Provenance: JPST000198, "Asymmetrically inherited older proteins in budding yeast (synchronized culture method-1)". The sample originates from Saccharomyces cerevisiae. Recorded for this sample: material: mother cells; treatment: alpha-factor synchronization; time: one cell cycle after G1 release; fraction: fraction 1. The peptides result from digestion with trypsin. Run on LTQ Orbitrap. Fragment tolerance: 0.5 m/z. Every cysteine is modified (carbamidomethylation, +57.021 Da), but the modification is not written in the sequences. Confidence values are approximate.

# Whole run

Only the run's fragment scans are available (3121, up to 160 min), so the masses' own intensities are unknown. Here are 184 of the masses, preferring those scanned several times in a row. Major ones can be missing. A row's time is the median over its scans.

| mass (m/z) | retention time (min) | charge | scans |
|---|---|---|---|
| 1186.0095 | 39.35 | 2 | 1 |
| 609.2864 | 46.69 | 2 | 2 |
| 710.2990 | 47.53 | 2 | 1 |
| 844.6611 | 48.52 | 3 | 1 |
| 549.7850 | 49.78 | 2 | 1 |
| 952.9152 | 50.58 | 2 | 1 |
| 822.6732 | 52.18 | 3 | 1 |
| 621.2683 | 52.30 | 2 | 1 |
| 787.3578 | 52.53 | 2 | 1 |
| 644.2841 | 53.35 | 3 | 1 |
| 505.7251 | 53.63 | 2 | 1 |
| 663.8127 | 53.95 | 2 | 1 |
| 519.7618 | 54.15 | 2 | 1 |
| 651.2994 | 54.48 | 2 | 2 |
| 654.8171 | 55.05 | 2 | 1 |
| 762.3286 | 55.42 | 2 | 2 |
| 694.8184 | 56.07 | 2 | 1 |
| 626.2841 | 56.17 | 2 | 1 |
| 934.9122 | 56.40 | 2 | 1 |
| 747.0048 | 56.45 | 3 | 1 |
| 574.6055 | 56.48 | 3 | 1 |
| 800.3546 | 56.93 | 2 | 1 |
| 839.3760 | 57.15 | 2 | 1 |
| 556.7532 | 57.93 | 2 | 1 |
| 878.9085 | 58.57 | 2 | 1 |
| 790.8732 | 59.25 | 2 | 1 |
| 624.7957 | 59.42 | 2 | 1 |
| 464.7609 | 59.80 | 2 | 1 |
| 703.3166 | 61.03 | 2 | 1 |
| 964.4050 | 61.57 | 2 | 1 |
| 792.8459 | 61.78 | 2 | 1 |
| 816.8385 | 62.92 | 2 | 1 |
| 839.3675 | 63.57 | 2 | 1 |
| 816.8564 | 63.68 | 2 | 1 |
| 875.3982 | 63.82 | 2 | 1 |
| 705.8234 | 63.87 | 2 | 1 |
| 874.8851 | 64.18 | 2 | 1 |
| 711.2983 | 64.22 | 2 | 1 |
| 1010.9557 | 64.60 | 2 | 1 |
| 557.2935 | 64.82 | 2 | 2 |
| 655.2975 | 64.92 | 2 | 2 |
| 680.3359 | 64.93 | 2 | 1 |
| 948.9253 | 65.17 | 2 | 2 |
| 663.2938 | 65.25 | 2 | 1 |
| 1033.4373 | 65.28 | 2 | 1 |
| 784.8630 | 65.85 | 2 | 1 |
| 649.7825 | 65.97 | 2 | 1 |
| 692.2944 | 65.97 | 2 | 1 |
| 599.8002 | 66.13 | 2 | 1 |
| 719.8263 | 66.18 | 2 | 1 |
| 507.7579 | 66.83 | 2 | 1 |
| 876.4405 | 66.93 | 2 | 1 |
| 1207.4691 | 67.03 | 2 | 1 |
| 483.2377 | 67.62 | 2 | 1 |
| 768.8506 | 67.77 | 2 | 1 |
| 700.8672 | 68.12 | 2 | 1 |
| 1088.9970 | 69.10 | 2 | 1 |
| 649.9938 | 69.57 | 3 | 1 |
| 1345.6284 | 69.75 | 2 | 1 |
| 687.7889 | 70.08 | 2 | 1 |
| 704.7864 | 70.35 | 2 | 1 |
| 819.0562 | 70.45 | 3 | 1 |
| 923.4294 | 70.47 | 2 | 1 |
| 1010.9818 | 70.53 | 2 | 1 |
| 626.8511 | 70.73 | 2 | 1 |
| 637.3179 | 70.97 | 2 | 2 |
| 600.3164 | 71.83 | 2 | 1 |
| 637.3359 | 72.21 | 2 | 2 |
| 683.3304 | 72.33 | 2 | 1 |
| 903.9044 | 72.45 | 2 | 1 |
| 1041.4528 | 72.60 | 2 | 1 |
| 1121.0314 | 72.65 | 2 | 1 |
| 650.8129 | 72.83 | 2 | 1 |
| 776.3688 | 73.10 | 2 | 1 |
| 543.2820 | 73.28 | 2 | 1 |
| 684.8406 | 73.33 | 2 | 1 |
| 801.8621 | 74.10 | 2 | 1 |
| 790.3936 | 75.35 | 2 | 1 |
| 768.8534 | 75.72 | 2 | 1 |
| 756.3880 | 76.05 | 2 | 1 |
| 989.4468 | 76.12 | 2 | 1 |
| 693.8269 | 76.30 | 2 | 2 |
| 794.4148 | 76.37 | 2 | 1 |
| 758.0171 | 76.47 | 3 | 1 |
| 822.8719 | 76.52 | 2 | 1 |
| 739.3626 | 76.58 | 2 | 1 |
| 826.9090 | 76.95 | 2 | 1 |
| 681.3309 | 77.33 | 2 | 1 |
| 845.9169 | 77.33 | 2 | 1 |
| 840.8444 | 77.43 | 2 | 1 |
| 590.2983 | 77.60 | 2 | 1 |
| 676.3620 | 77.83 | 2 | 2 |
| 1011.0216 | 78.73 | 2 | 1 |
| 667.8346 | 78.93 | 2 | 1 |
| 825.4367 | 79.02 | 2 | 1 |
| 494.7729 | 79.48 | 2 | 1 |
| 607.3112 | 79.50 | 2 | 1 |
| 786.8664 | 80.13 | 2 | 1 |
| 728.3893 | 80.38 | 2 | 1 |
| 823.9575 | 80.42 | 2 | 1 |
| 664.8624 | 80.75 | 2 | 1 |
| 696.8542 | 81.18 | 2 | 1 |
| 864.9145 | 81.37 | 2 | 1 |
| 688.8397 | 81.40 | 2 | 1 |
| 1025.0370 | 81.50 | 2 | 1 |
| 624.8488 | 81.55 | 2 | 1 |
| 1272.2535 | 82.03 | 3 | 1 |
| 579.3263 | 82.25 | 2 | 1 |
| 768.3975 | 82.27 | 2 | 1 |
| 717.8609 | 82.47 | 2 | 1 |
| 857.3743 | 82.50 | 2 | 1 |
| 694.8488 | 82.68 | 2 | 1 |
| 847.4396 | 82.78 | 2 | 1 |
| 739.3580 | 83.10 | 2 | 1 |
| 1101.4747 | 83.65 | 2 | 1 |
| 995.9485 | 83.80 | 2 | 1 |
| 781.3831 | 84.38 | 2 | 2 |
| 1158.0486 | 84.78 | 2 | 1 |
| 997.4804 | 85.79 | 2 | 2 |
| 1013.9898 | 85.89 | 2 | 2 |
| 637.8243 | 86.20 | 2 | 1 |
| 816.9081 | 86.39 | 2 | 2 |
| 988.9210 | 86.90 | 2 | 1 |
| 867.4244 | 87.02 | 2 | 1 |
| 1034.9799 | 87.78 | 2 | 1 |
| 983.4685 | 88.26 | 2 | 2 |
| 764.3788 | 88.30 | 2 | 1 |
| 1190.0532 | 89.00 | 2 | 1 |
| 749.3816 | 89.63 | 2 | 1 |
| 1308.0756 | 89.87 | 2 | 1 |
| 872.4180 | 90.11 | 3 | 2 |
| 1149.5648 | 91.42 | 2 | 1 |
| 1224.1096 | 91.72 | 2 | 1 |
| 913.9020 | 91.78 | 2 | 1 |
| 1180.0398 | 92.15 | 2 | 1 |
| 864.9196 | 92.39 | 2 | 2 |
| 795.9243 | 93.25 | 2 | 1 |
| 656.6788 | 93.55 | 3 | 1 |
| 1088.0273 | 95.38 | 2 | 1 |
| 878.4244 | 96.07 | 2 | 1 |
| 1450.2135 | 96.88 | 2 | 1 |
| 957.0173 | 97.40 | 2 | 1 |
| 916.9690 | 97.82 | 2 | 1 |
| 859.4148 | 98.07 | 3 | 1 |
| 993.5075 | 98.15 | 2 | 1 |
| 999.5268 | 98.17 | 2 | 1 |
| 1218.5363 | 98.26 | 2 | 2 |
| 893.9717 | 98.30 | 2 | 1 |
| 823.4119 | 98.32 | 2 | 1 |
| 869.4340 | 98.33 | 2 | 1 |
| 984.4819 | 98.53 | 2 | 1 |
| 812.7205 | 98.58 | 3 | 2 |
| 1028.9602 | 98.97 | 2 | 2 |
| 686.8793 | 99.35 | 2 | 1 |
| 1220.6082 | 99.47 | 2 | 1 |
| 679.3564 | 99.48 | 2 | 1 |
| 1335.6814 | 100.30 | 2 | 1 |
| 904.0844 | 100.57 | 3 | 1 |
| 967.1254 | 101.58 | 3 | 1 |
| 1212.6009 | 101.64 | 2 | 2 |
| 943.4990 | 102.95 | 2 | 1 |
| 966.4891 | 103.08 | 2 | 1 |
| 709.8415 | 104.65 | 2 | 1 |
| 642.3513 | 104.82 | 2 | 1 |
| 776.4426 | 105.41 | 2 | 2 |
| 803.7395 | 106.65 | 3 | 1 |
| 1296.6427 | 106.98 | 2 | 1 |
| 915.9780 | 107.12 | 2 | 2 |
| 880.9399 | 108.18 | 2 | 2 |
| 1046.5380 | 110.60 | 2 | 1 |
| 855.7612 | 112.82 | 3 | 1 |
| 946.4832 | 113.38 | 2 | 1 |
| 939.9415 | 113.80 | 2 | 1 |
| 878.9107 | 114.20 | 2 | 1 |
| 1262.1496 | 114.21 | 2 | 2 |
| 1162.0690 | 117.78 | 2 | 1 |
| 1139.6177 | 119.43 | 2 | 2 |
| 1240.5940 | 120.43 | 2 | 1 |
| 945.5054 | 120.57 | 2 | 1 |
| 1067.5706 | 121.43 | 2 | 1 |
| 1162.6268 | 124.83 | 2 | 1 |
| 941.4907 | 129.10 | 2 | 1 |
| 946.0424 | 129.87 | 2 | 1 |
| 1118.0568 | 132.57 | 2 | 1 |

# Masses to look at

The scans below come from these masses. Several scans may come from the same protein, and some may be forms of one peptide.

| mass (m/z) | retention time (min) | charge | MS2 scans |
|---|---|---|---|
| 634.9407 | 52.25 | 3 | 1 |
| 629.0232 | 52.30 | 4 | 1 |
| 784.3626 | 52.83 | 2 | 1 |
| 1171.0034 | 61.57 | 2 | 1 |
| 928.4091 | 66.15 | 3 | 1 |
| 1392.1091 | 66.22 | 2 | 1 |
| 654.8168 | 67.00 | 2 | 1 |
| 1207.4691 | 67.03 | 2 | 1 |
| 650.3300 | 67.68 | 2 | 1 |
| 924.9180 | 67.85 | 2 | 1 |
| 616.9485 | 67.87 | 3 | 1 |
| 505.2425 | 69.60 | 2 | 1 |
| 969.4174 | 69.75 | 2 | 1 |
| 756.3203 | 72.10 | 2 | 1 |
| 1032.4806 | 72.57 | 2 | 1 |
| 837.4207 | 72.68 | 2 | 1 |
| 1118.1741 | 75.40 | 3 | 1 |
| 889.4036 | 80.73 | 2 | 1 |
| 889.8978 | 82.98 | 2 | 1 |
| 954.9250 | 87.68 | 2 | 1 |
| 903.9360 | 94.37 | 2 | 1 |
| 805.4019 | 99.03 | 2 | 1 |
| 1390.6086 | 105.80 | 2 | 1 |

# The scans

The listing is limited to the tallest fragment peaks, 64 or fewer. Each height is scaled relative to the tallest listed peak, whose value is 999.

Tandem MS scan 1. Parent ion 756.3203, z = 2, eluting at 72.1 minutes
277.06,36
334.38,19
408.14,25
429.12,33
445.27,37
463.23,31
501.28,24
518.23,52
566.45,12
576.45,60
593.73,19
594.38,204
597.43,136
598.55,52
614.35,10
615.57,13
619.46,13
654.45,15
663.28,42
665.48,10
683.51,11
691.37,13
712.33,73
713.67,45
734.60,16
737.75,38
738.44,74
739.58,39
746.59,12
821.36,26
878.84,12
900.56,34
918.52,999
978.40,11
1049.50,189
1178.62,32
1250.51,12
Top hit: GEFEMPSDDEISR, 0.99
Source protein: Serine/threonine-protein kinase GIN4 (GIN4, Q12263)
Explained peaks:
- b4-H2O, 445.27
- b4, 463.23
- b5-H2O, 576.45
- b5, 594.38
- y5, 619.46
- b6, 691.37
- y7, 821.36
- y8-H2O, 900.56
- y8, 918.52
- y9, 1049.50
- y10, 1178.62

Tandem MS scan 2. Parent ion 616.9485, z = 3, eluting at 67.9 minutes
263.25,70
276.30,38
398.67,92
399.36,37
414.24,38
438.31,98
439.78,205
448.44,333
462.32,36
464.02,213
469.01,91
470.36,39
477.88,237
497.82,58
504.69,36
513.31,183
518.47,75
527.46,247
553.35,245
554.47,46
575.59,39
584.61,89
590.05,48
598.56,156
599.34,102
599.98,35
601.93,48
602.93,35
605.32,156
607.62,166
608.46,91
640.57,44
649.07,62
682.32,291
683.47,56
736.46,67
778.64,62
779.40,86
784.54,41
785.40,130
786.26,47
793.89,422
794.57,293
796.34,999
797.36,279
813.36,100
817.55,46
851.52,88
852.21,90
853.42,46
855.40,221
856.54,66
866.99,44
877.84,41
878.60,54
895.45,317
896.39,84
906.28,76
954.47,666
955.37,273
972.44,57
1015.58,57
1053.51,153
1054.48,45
Top hit: FDDDKYAVVNEDGSFK, 0.99
Source protein: Cell wall protein CWP1 (CWP1, P28319)
Explained peaks:
- b2, 263.25
- y2-H2O, 276.30
- y7++, 398.67
- y4, 438.31
- y8++, 448.44
- b8++, 477.88
- y9++, 497.82
- b9++, 527.46
- y5, 553.35
- y5 13C, 554.47
- b10++, 584.61
- b11++, 649.07
- y6, 682.32
- y6 13C, 683.47
- y13++, 736.46
- y7-NH3, 779.40
- y14++, 793.89
- y7, 796.34
- y7 13C, 797.36
- y15++, 851.52
- b15++, 852.21
- b7, 855.40
- b7 13C, 856.54
- y8, 895.45
- y8 13C, 896.39
- b8, 954.47
- b8 13C, 955.37
- b9, 1053.51
- b9 13C, 1054.48

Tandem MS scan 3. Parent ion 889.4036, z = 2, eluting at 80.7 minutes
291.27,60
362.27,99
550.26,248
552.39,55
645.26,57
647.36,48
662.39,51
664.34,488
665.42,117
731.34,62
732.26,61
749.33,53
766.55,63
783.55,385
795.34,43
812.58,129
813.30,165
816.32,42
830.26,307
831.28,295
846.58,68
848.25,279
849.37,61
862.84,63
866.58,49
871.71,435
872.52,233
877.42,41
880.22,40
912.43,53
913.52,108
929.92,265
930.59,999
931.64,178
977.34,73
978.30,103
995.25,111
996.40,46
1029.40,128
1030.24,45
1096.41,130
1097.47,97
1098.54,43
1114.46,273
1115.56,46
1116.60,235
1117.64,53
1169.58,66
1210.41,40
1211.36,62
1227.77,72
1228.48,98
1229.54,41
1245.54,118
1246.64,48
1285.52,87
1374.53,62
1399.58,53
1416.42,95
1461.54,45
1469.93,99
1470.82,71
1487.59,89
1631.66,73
Top hit: DNSSEESVFLNGMAGSK[+6.0201], 0.90
Source protein: Phosphoribosylformylglycinamidine synthase (ADE6, P38972)
Explained peaks:
- b6-NH3, 645.26
- b6, 662.39
- b7, 749.33
- y8, 783.55
- b8-H2O, 830.26
- b8, 848.25
- b8 13C, 849.37
- y9-H2O, 912.43
- y9-NH3, 913.52
- y9, 930.59
- y9 13C, 931.64
- b9-H2O, 977.34
- b9-NH3, 978.30
- b9, 995.25
- b9 13C, 996.40
- y10, 1029.40
- y10 13C, 1030.24
- y11, 1116.60
- y11 13C, 1117.64
- y12-NH3, 1228.48
- y12-NH3 13C, 1229.54
- y12, 1245.54
- y12 13C, 1246.64
- y13, 1374.53
- y14, 1461.54

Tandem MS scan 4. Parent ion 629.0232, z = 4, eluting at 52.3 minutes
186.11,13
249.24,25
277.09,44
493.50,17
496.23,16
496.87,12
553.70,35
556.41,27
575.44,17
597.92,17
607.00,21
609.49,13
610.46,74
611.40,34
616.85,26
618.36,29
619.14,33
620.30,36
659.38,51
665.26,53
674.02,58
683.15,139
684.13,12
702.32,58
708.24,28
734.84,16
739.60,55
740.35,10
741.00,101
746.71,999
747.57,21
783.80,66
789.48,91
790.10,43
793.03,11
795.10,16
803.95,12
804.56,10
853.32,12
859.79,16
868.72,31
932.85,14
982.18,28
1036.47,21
Top hit: FEDEEKEEIEEDNTKDEEQK, 0.99
Source protein: Chromatin modification-related protein EAF7 (EAF7, P53911)
Explained peaks:
- a2, 249.24
- b2, 277.09
- y9++, 553.70
- y10++, 618.36
- y16+++, 665.26
- y11++, 683.15
- y17+++, 708.24
- y12++, 739.60
- y18+++, 746.71
- y19+++, 789.48
- y14++, 868.72
- b8, 1036.47

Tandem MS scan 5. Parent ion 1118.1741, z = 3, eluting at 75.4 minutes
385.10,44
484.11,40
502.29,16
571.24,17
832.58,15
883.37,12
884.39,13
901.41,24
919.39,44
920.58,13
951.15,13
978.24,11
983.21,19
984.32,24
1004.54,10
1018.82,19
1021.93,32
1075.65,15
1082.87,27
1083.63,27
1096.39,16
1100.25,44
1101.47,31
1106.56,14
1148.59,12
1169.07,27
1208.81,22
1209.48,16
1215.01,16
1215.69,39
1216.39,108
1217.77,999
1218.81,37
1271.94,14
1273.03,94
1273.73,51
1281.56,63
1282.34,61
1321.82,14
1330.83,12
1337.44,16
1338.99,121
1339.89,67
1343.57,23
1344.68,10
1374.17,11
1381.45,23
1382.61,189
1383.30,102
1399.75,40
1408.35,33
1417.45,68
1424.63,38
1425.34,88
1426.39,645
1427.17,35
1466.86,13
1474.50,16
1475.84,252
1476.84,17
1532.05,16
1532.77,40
Top hit: ECIVSSDQPGDEATAETIETANAEEHSNTLK[+6.0201], 0.90
Source protein: tRNA pseudouridine synthase 4 (PUS4, P48567)
Explained peaks:
- b3-H2O, 385.10
- b4-H2O, 484.11
- b8-H2O, 901.41
- b8, 919.39
- b8 13C, 920.58
- y28+++, 984.32
- y29+++, 1021.93
- y20++, 1082.87
- y22++, 1169.07
- y23++, 1217.77
- y24-H2O++ or y24-NH3++, 1273.03
- y24++, 1281.56
- y25++, 1338.99
- y26++, 1382.61
- y27++, 1426.39
- y28++, 1475.84

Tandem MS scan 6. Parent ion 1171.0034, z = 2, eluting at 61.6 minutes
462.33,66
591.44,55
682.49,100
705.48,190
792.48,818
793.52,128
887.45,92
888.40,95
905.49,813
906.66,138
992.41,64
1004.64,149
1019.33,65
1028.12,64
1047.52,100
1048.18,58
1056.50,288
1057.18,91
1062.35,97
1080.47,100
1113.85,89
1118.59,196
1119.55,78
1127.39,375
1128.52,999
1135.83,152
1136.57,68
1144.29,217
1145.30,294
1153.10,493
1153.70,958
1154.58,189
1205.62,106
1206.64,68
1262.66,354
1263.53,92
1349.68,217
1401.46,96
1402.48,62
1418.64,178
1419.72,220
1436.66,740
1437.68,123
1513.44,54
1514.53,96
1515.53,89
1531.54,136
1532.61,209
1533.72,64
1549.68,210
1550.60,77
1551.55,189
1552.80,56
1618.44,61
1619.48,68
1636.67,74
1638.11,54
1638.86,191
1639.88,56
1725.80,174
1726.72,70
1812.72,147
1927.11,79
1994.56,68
Top hit: DNGQNSSSDSSGSNVLSNEDSIK, 0.99
Source protein: Actin cytoskeleton-regulatory complex protein END3 (END3, P39013)
Explained peaks:
- y4, 462.33
- y5, 591.44
- y6, 705.48
- y7, 792.48
- y7 13C, 793.52
- b9-H2O or y8-H2O, 887.45
- b9-NH3 or y8-NH3, 888.40
- y8 or b9, 905.49
- b10, 992.41
- y9, 1004.64
- y20++, 1028.12
- y21-H2O++, 1047.52
- y21++, 1056.50
- b11-NH3, 1062.35
- y22++, 1113.85
- y10, 1118.59
- b12, 1136.57
- y11, 1205.62
- y11 13C, 1206.64
- y12, 1262.66
- y12 13C, 1263.53
- y13, 1349.68
- b15-H2O or y14-H2O, 1418.64
- y14-NH3 or b15-NH3, 1419.72
- y14, 1436.66
- y14 13C, 1437.68
- b16-H2O, 1531.54
- b16-NH3, 1532.61
- b16, 1549.68
- b16 13C, 1550.60
- y15, 1551.55
- b17-NH3, 1619.48
- b17, 1636.67
- y16, 1638.86
- y16 13C, 1639.88
- y17, 1725.80
- y17 13C, 1726.72
- y18, 1812.72
- y19, 1927.11

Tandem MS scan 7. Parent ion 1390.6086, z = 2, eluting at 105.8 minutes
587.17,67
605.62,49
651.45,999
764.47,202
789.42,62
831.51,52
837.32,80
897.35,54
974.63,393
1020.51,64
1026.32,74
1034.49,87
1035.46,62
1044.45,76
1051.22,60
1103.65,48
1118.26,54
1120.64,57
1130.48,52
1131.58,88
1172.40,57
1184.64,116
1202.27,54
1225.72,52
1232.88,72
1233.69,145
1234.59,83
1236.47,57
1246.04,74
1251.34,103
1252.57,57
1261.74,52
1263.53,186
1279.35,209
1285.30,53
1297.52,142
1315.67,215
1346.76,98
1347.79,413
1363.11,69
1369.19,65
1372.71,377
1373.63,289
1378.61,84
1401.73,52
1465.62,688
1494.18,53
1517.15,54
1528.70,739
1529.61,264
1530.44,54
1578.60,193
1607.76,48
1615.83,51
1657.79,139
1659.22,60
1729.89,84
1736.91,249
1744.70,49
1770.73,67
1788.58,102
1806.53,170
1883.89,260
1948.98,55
Top hit: EECADYEFGTLSDCEPIIPMYLK, 0.99
Source protein: Asparagine synthetase [glutamine-hydrolyzing] 1 (ASN1, P49089)
Explained peaks:
- b5-H2O, 587.17
- y5, 651.45
- y6, 764.47
- b7, 897.35
- y8, 974.63
- b8-H2O, 1026.32
- b8, 1044.45
- y9, 1103.65
- b10-H2O, 1184.64
- b10, 1202.27
- y21++, 1261.74
- y10, 1263.53
- b11-H2O, 1297.52
- b11, 1315.67
- y11, 1378.61
- y12, 1465.62
- y13, 1578.60
- y15, 1736.91
- b15-H2O, 1788.58
- b15, 1806.53
- y16, 1883.89

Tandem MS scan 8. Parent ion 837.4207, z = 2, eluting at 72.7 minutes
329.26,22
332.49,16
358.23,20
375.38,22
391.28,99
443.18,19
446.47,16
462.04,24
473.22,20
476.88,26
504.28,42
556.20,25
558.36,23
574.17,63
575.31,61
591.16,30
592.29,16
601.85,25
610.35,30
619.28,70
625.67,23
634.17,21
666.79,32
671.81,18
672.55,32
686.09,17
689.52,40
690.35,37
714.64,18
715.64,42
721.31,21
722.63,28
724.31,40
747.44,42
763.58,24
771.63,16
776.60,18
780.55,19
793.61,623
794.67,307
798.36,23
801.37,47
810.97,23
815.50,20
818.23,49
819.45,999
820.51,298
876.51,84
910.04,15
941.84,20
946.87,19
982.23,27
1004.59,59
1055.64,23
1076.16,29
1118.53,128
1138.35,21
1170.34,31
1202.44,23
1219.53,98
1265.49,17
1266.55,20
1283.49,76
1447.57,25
Top hit: IIDLTNQEQDLSER, 0.99
Source protein: Tyrosyl-DNA phosphodiesterase 1 (TDP1, P38319)
Explained peaks:
- y3, 391.28
- y4, 504.28
- b5, 556.20
- y10++, 610.35
- y5, 619.28
- y11++, 666.79
- y12++, 724.31
- y6, 747.44
- b7, 798.36
- y7, 876.51
- y8, 1004.59
- b9, 1055.64
- y9, 1118.53
- y10-NH3, 1202.44
- y10, 1219.53
- b11, 1283.49
- y12, 1447.57

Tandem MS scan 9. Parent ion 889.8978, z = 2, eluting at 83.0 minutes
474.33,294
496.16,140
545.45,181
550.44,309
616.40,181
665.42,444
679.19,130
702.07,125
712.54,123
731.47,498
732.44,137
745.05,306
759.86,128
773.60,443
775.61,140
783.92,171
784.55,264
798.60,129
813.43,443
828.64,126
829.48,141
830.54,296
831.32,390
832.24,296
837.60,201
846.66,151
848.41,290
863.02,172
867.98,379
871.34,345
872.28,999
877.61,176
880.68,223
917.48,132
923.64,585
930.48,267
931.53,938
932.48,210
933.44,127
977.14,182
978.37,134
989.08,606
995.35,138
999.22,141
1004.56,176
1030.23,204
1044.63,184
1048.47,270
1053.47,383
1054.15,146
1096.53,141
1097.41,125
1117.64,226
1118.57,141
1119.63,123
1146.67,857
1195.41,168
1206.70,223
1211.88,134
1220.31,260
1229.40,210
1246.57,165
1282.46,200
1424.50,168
Top hit: FDFYDSSSVDAAGIER, 0.99
Source protein: Spindle pole body component SPC97 (SPC97, P38863)
Explained peaks:
- y4, 474.33
- y5, 545.45
- y6, 616.40
- y7, 731.47
- y7 13C, 732.44
- b6, 775.61
- y8, 830.54
- y9, 917.48
- y10, 1004.56
- b9, 1048.47
- y12, 1206.70

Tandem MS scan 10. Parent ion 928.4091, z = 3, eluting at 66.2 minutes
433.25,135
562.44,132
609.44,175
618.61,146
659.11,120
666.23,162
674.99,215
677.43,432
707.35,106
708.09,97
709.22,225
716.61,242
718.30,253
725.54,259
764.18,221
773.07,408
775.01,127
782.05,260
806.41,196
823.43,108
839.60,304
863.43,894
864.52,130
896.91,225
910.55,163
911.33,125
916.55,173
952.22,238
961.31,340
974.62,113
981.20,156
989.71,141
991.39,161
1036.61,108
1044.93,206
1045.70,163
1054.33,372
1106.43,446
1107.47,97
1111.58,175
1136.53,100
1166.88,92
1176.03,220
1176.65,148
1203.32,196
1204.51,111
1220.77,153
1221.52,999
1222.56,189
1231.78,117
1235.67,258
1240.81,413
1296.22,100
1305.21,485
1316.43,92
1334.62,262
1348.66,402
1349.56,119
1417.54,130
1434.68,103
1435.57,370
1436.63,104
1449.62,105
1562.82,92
Top hit: KYTSNDNPDTVITIDDQGEDEEER, 0.99
Source protein: Periodic tryptophan protein 1 (PWP1, P21304)
Explained peaks:
- y3, 433.25
- y4, 562.44
- b11++, 618.61
- b12++, 674.99
- y5, 677.43
- b13-H2O++, 716.61
- y12++, 718.30
- b13++, 725.54
- b14-H2O++, 773.07
- y13++, 775.01
- b14++, 782.05
- y6, 806.41
- b7, 823.43
- b15++, 839.60
- y7, 863.43
- y7 13C, 864.52
- b16++, 896.91
- b17-H2O++, 952.22
- b17++, 961.31
- y17++ or b18-NH3++, 981.20
- b18++, 989.71
- y8, 991.39
- b19++, 1054.33
- y9, 1106.43
- y9 13C, 1107.47
- b20++, 1111.58
- b10, 1136.53
- b21++, 1176.03
- y10, 1221.52
- y10 13C, 1222.56
- b22-H2O++, 1231.78
- b11, 1235.67
- b22++, 1240.81
- b23-H2O++, 1296.22
- b23++, 1305.21
- y11, 1334.62
- b12, 1348.66
- b12 13C, 1349.56
- y12, 1435.57
- y12 13C, 1436.63
- b13, 1449.62
- b14, 1562.82

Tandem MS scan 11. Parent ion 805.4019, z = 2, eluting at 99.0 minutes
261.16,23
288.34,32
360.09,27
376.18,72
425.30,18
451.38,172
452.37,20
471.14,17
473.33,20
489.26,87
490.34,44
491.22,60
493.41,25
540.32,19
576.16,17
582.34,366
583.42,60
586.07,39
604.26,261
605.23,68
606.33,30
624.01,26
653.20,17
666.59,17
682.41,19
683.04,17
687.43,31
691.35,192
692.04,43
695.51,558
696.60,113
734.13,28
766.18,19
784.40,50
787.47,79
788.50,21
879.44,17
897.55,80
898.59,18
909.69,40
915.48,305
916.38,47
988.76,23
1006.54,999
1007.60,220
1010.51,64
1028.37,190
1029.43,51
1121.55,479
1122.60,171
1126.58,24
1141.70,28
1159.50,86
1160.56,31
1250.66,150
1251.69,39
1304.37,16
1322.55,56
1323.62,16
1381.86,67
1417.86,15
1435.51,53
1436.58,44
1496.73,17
Top hit: IDMEDPTIIMYIR, 0.99
Source protein: SRP-independent targeting protein 3 (PHO88, P38264)
Explained peaks:
- y2, 288.34
- b3, 360.09
- y3, 451.38
- y3 13C, 452.37
- b4, 489.26
- y4, 582.34
- y4 13C, 583.42
- b5-H2O, 586.07
- b5, 604.26
- b5 13C, 605.23
- y11++, 691.35
- y5, 695.51
- y5 13C, 696.60
- b7-H2O, 784.40
- b8-H2O, 897.55
- b8-H2O 13C, 898.59
- y7, 909.69
- b8, 915.48
- b8 13C, 916.38
- y8-H2O, 988.76
- y8, 1006.54
- y8 13C, 1007.60
- b9-H2O, 1010.51
- b9, 1028.37
- b9 13C, 1029.43
- y9, 1121.55
- y9 13C, 1122.60
- b10-H2O, 1141.70
- b10, 1159.50
- b10 13C, 1160.56
- y10, 1250.66
- y10 13C, 1251.69
- b11, 1322.55
- b11 13C, 1323.62
- y11, 1381.86
- b12, 1435.51
- b12 13C, 1436.58

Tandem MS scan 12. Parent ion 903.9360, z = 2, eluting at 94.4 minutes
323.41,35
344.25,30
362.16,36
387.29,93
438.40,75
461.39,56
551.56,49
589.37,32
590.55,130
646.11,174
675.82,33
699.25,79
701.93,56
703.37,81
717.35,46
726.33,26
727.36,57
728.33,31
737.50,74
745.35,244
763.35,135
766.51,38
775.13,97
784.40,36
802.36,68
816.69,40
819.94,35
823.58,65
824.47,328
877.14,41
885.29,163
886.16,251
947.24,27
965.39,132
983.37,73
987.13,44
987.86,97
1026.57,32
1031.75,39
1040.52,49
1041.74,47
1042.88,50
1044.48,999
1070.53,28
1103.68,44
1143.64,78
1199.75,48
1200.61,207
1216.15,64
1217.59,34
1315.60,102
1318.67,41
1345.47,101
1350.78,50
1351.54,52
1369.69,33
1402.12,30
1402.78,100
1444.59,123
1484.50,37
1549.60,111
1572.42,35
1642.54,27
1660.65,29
Top hit: EQFSDGVGYSWIDGLK[+6.0201], 0.99
Source protein: Asparagine synthetase [glutamine-hydrolyzing] 1 (ASN1, P49089)
Explained peaks:
- y3, 323.41
- b3-H2O, 387.29
- y4, 438.40
- y5, 551.56
- b5-H2O, 589.37
- b6-H2O, 646.11
- y13++, 701.93
- y6, 737.50
- b7-H2O, 745.35
- b7, 763.35
- b8-H2O, 802.36
- y7, 824.47
- b9-H2O, 965.39
- b9, 983.37
- y9-H2O, 1026.57
- y9, 1044.48
- b10, 1070.53
- y10, 1143.64
- y11, 1200.61
- y12, 1315.60
- b12-H2O, 1351.54
- b12, 1369.69
- y13, 1402.78
- b13, 1484.50
- y14, 1549.60

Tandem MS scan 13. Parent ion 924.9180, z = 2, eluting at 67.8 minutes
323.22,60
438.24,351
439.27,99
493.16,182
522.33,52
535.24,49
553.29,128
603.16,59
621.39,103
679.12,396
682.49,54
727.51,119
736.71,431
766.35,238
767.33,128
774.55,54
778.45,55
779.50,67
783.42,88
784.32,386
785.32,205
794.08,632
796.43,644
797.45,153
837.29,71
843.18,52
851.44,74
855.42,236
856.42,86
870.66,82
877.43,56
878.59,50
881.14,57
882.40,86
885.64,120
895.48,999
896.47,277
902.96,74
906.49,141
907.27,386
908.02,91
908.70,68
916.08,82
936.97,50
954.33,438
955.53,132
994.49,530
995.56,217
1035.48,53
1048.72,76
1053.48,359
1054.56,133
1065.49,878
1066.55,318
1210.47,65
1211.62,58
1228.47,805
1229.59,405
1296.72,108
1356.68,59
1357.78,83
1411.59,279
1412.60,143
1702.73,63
Same neutral mass as scan 2, in a different charge state and at about the same time. Recurring here: that scan's y4, y5, y6, y7, y8, y13++, y14++ and y15++.
Top hit: FDDDKYAVVNEDGSFK, 0.99
Source protein: Cell wall protein CWP1 (CWP1, P28319)
Explained peaks:
- y4, 438.24
- y4 13C, 439.27
- b4, 493.16
- y5-H2O, 535.24
- y5, 553.29
- b5-H2O, 603.16
- b5, 621.39
- y12++, 679.12
- y6, 682.49
- y13-H2O++, 727.51
- y13++, 736.71
- b6-H2O, 766.35
- b6, 784.32
- b6 13C, 785.32
- y14++, 794.08
- y7, 796.43
- y7 13C, 797.45
- b7-H2O, 837.29
- y15++, 851.44
- b7, 855.42
- b7 13C, 856.42
- y8-H2O, 877.43
- y8, 895.48
- y8 13C, 896.47
- precursor-H2O++, 916.08
- b8, 954.33
- y9, 994.49
- y9 13C, 995.56
- b9-H2O, 1035.48
- b9, 1053.48
- b9 13C, 1054.56
- y10, 1065.49
- y10 13C, 1066.55
- y11-H2O, 1210.47
- y11, 1228.47
- y11 13C, 1229.59
- b11, 1296.72
- y12, 1356.68
- b12, 1411.59
- b12 13C, 1412.60
- b15, 1702.73

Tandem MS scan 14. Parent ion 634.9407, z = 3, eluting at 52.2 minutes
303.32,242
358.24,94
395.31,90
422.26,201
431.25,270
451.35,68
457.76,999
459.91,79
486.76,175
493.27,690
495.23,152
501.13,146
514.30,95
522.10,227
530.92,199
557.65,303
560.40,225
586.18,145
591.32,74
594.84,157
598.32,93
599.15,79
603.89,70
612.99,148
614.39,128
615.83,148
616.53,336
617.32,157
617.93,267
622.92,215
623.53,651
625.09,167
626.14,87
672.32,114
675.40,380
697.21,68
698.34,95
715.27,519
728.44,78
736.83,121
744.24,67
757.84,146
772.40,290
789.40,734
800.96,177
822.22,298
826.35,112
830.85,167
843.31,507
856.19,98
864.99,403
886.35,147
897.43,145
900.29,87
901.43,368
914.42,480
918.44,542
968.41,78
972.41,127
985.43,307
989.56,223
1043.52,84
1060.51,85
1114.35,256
Top hit: NQEEDVQAAENDEQQR, 0.99
Source protein: Midasin (MDN1, Q12019)
Explained peaks:
- y2, 303.32
- y6++, 395.31
- y3, 431.25
- b8++, 457.76
- y7++, 459.91
- b9++, 493.27
- y8++, 495.23
- b4, 501.13
- y9++, 530.92
- b10++, 557.65
- y4, 560.40
- y10++, 594.84
- b5-H2O, 598.32
- b12++, 672.32
- y5, 675.40
- b6-H2O, 697.21
- b6-NH3, 698.34
- b6, 715.27
- b13++, 736.83
- y6-NH3, 772.40
- y6, 789.40
- b14++, 800.96
- b7-NH3, 826.35
- y14++, 830.85
- b7, 843.31
- b15++, 864.99
- b8, 914.42
- y7, 918.44
- b9-NH3, 968.41
- b9, 985.43
- y8, 989.56
- y9, 1060.51
- b10, 1114.35

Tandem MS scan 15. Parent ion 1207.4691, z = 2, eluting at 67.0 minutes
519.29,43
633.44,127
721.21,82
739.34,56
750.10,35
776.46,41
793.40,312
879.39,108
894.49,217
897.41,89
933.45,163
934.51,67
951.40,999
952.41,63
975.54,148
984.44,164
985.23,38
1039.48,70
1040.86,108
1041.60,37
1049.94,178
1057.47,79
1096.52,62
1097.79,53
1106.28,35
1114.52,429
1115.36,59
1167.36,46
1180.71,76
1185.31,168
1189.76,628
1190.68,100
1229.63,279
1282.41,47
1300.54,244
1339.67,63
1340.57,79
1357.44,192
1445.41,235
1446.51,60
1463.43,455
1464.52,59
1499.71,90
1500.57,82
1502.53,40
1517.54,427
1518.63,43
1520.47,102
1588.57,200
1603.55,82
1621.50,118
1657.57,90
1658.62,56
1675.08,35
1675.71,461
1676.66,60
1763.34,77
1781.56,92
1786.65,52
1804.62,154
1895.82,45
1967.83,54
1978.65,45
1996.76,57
Top hit: DSIMYESACQDYGTCNTDQR, 0.99
Source protein: Mannan endo-1,6-alpha-mannosidase DFG5 (DFG5, Q05031)
Explained peaks:
- y4, 519.29
- y5, 633.44
- b6-H2O, 721.21
- b6, 739.34
- y6-NH3, 776.46
- y6, 793.40
- b8-H2O, 879.39
- y7, 894.49
- b8, 897.41
- y8-H2O, 933.45
- y8-H2O 13C, 934.51
- y8, 951.40
- y8 13C, 952.41
- y16-H2O++, 975.54
- y16++, 984.44
- b9-H2O, 1039.48
- y17-H2O++, 1040.86
- y17++, 1049.94
- b9, 1057.47
- y9-H2O, 1096.52
- y9, 1114.52
- y9 13C, 1115.36
- b10-H2O, 1167.36
- b10, 1185.31
- y10, 1229.63
- b11-H2O, 1282.41
- b11, 1300.54
- y11-H2O, 1339.67
- y11-NH3, 1340.57
- y11, 1357.44
- b12-H2O, 1445.41
- b12, 1463.43
- b12 13C, 1464.52
- b13-H2O, 1502.53
- y12, 1517.54
- y12 13C, 1518.63
- b13, 1520.47
- y13, 1588.57
- b14-H2O, 1603.55
- b14, 1621.50
- y14-H2O, 1657.57
- y14, 1675.71
- y14 13C, 1676.66
- b15, 1781.56
- y15-H2O, 1786.65
- y15, 1804.62
- b16, 1895.82
- y16, 1967.83
- b17-H2O, 1978.65
- b17, 1996.76

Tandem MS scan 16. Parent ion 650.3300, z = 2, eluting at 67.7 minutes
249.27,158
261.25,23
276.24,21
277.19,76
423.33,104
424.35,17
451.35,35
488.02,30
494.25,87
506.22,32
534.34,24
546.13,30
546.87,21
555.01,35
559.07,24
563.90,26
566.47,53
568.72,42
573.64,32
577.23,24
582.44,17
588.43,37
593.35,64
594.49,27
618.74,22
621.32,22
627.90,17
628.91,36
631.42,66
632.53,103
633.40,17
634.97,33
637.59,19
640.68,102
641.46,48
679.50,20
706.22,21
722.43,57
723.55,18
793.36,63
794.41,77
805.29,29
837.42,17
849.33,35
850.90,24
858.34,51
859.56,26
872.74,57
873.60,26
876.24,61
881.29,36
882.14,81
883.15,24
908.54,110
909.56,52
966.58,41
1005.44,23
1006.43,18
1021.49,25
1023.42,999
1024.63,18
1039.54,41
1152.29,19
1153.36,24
Top hit: YIGGDDIDALNK[+6.0201], 0.99
Source protein: COPII coat assembly protein SEC16 (SEC16, P48415)
Explained peaks:
- a2 or y2-H2O, 249.27
- b2, 277.19
- y4, 451.35
- b5, 506.22
- y5, 566.47
- a6, 593.35
- b6, 621.32
- y6, 679.50
- y7, 794.41
- b8, 849.33
- y9, 966.58
- y10, 1023.42

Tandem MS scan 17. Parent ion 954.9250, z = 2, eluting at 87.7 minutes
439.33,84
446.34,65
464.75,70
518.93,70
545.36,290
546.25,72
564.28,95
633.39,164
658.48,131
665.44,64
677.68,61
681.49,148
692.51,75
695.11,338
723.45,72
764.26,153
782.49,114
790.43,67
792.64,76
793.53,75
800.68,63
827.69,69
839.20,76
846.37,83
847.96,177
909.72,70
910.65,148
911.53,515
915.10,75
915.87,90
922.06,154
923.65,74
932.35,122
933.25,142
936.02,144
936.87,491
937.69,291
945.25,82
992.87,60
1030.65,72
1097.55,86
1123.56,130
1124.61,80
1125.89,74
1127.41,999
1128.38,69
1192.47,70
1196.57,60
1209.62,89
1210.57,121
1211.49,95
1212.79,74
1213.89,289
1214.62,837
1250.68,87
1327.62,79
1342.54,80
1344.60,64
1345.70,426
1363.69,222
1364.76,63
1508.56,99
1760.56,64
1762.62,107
Top hit: VDWYMSPDDLNQYEK[+6.0201], 0.99
Source protein: Actin cytoskeleton-regulatory complex protein END3 (END3, P39013)
Explained peaks:
- b4, 564.28
- b5, 695.11
- b6-H2O, 764.26
- b6 or y6-H2O, 782.49
- y13++, 847.96
- y8, 1030.65
- y9, 1127.41
- y9 13C, 1128.38
- y10-H2O, 1196.57
- y10, 1214.62
- y11-H2O, 1327.62
- y11, 1345.70
- y12, 1508.56

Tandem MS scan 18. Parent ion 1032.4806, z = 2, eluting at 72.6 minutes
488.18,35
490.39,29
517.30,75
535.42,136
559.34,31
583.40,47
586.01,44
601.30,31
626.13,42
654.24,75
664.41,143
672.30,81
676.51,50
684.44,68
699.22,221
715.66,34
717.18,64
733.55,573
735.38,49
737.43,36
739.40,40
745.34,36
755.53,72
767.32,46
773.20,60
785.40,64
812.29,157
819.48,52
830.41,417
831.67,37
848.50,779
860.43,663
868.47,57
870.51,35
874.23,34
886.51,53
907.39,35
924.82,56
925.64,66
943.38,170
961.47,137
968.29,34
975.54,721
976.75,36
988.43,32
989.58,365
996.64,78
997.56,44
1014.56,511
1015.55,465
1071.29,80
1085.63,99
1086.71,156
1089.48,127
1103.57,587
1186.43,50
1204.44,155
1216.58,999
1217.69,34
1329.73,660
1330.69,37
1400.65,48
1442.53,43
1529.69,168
Top hit: ESTGCSIIIQDPVEGSSER, 0.99
Source protein: PAB1-binding protein 2 (PBP2, P38151)
Explained peaks:
- y5 or b5, 535.42
- y6, 664.41
- b7-H2O, 717.18
- b7, 735.38
- y7-H2O, 745.34
- b8-H2O, 830.41
- b8, 848.50
- y8, 860.43
- b9-H2O, 943.38
- b9, 961.47
- y9, 975.54
- y10-H2O, 1085.63
- y10-NH3, 1086.71
- b10, 1089.48
- y10, 1103.57
- b11, 1204.44
- y11, 1216.58
- y11 13C, 1217.69
- y12, 1329.73
- y12 13C, 1330.69
- b13, 1400.65
- b14 or y14, 1529.69

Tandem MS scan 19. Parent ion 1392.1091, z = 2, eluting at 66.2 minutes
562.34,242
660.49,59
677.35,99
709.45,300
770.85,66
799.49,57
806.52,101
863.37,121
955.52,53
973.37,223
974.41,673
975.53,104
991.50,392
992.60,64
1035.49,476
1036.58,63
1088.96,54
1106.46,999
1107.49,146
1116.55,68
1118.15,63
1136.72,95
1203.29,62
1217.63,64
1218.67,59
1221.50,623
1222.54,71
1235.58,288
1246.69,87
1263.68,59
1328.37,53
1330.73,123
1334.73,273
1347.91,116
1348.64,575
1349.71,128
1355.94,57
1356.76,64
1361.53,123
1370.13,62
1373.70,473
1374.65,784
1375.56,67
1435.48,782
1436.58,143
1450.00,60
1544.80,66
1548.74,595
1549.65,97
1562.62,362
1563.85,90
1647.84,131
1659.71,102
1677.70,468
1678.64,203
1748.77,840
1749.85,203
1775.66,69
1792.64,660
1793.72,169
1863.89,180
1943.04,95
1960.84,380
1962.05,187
The same neutral mass as scan 10, in a different charge state and at about the same time. The peaks in common include that scan's y4, y5, y7, y8, y9, y10, y11 and y12.
Top hit: KYTSNDNPDTVITIDDQGEDEEER, 0.99
Source protein: Periodic tryptophan protein 1 (PWP1, P21304)
Explained peaks:
- y4, 562.34
- y5, 677.35
- b6, 709.45
- y6 or b7-NH3, 806.52
- y7, 863.37
- y8-H2O, 973.37
- y8-NH3, 974.41
- y8-NH3 13C, 975.53
- y8, 991.50
- y8 13C, 992.60
- b9, 1035.49
- b9 13C, 1036.58
- y9, 1106.46
- y9 13C, 1107.49
- b10, 1136.72
- y10-H2O, 1203.29
- b11-H2O, 1217.63
- y10, 1221.50
- y10 13C, 1222.54
- b11, 1235.58
- y22++, 1246.69
- y23++, 1328.37
- b12-H2O, 1330.73
- y11, 1334.73
- b12, 1348.64
- b12 13C, 1349.71
- y12, 1435.48
- y12 13C, 1436.58
- b14-H2O, 1544.80
- y13, 1548.74
- y13 13C, 1549.65
- b14, 1562.62
- y14, 1647.84
- b15-H2O, 1659.71
- b15, 1677.70
- b15 13C, 1678.64
- y15, 1748.77
- y15 13C, 1749.85
- b16-NH3, 1775.66
- b16, 1792.64
- b16 13C, 1793.72
- y16, 1863.89
- y17, 1960.84

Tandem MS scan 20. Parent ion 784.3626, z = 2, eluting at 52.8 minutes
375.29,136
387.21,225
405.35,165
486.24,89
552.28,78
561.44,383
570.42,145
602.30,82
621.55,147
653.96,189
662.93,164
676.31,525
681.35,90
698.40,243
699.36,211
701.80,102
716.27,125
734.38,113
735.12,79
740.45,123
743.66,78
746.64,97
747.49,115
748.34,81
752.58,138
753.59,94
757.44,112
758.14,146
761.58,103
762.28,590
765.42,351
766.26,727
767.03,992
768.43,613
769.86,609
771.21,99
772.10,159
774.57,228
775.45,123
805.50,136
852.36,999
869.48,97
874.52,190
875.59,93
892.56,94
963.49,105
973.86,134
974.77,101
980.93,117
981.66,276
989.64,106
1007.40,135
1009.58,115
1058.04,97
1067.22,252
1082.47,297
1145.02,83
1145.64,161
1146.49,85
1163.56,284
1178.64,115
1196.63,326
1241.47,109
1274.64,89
Top hit: GGEQNTEGLDGVEEK[+6.0201], 0.90
Source protein: Midasin (MDN1, Q12019)
Explained peaks:
- b5, 486.24
- y12++, 662.93
- b7, 716.27
- y8, 852.36
- y9-H2O, 963.49
- y9, 981.66
- y10, 1082.47
- y11, 1196.63

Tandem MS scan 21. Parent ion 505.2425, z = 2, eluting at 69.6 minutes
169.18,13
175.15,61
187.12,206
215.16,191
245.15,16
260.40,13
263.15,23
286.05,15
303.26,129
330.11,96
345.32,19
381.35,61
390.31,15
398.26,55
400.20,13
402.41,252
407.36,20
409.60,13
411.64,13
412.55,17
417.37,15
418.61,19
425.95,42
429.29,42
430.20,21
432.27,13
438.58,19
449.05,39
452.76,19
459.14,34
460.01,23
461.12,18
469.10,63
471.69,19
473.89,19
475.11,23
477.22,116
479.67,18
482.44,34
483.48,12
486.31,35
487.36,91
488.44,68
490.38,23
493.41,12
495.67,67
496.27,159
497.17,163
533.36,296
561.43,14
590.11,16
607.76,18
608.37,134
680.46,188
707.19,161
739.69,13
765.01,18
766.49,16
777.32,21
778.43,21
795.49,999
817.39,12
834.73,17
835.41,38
Top hit: DVDFMVQR, 0.99
Source protein: Aspartate aminotransferase, mitochondrial (AAT1, Q01802)
Explained peaks:
- y1, 175.15
- a2, 187.12
- b2, 215.16
- y2, 303.26
- b3, 330.11
- y6++, 398.26
- y3, 402.41
- b4, 477.22
- precursor-H2O++, 496.27
- y4, 533.36
- b5, 608.37
- y5, 680.46
- y6, 795.49
- b7, 835.41

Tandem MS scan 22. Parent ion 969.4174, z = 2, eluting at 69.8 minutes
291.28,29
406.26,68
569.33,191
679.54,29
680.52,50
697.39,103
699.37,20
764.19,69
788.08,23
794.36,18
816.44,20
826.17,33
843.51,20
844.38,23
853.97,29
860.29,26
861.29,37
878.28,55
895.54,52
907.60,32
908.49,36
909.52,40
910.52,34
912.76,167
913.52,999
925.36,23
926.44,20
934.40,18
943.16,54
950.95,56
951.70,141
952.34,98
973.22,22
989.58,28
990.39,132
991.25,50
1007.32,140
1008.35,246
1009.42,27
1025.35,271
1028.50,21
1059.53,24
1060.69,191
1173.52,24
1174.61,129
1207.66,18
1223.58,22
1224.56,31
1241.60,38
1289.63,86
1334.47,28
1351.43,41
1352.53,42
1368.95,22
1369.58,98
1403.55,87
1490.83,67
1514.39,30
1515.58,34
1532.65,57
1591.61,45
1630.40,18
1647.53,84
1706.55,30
Top hit: not identified

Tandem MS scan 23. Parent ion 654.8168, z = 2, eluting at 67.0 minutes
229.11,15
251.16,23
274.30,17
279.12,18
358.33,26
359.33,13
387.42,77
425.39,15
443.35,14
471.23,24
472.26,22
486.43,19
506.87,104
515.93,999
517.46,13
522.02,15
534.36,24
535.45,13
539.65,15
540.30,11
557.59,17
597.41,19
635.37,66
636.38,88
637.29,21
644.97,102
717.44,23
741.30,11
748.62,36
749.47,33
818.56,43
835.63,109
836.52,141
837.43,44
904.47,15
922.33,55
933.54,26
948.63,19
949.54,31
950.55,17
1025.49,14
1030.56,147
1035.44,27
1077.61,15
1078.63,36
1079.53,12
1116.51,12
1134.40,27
Top hit: DYPDTCAVIVR, 0.99
Source protein: Methylthioribulose-1-phosphate dehydratase (MDE1, P47095)
Explained peaks:
- a2, 251.16
- y3, 387.42
- y9-H2O++, 506.87
- y9++, 515.93
- y6, 717.44
- y7, 818.56
- b8, 922.33
- y8, 933.54
- y9, 1030.56
- b9, 1035.44
- b10, 1134.40

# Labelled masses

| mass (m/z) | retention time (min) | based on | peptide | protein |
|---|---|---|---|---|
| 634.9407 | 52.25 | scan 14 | NQEEDVQAAENDEQQR | MDN1 |
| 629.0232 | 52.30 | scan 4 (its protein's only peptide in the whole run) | FEDEEKEEIEEDNTKDEEQK | EAF7 (rests on one peptide) |
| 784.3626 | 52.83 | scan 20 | GGEQNTEGLDGVEEK[+6.0201] | MDN1 |
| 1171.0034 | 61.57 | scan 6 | DNGQNSSSDSSGSNVLSNEDSIK | END3 |
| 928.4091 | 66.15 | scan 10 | KYTSNDNPDTVITIDDQGEDEEER | PWP1 |
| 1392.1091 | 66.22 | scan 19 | KYTSNDNPDTVITIDDQGEDEEER | PWP1 |
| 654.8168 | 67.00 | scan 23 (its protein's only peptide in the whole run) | DYPDTCAVIVR | MDE1 (rests on one peptide) |
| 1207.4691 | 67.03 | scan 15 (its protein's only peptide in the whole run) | DSIMYESACQDYGTCNTDQR | DFG5 (rests on one peptide) |
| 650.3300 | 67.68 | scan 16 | YIGGDDIDALNK[+6.0201] | SEC16 |
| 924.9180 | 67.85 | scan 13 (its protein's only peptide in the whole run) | FDDDKYAVVNEDGSFK | CWP1 (rests on one peptide) |
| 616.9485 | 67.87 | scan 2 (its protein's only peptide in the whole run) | FDDDKYAVVNEDGSFK | CWP1 (rests on one peptide) |
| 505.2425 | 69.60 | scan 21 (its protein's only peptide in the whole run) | DVDFMVQR | AAT1 (rests on one peptide) |
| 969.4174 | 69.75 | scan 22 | unknown | - |
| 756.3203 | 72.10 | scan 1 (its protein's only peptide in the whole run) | GEFEMPSDDEISR | GIN4 (rests on one peptide) |
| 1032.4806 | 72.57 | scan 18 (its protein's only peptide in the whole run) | ESTGCSIIIQDPVEGSSER | PBP2 (rests on one peptide) |
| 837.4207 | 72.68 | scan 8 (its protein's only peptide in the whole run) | IIDLTNQEQDLSER | TDP1 (rests on one peptide) |
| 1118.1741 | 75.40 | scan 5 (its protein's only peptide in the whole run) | ECIVSSDQPGDEATAETIETANAEEHSNTLK[+6.0201] | PUS4 (rests on one peptide) |
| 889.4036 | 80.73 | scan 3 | DNSSEESVFLNGMAGSK[+6.0201] | ADE6 |
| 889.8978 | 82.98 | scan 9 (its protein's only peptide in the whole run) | FDFYDSSSVDAAGIER | SPC97 (rests on one peptide) |
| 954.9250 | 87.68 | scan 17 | VDWYMSPDDLNQYEK[+6.0201] | END3 |
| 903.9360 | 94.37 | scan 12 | EQFSDGVGYSWIDGLK[+6.0201] | ASN1 |
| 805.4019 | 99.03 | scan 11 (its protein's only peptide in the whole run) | IDMEDPTIIMYIR | PHO88 (rests on one peptide) |
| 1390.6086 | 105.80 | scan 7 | EECADYEFGTLSDCEPIIPMYLK | ASN1 |

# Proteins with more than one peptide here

- Scans 6 and 17: 2 peptides of Actin cytoskeleton-regulatory complex protein END3 (END3, P39013). These scans cover residues 122-136 and 249-271 of its 349 residues.
- Scans 7 and 12: 2 peptides of Asparagine synthetase [glutamine-hydrolyzing] 1 (ASN1, P49089). These scans cover residues 85-107 and 480-495 of its 572 residues.
- Scans 14 and 20: 2 peptides of Midasin (MDN1, Q12019). These scans cover residues 4181-4196 and 4371-4385 of its 4910 residues.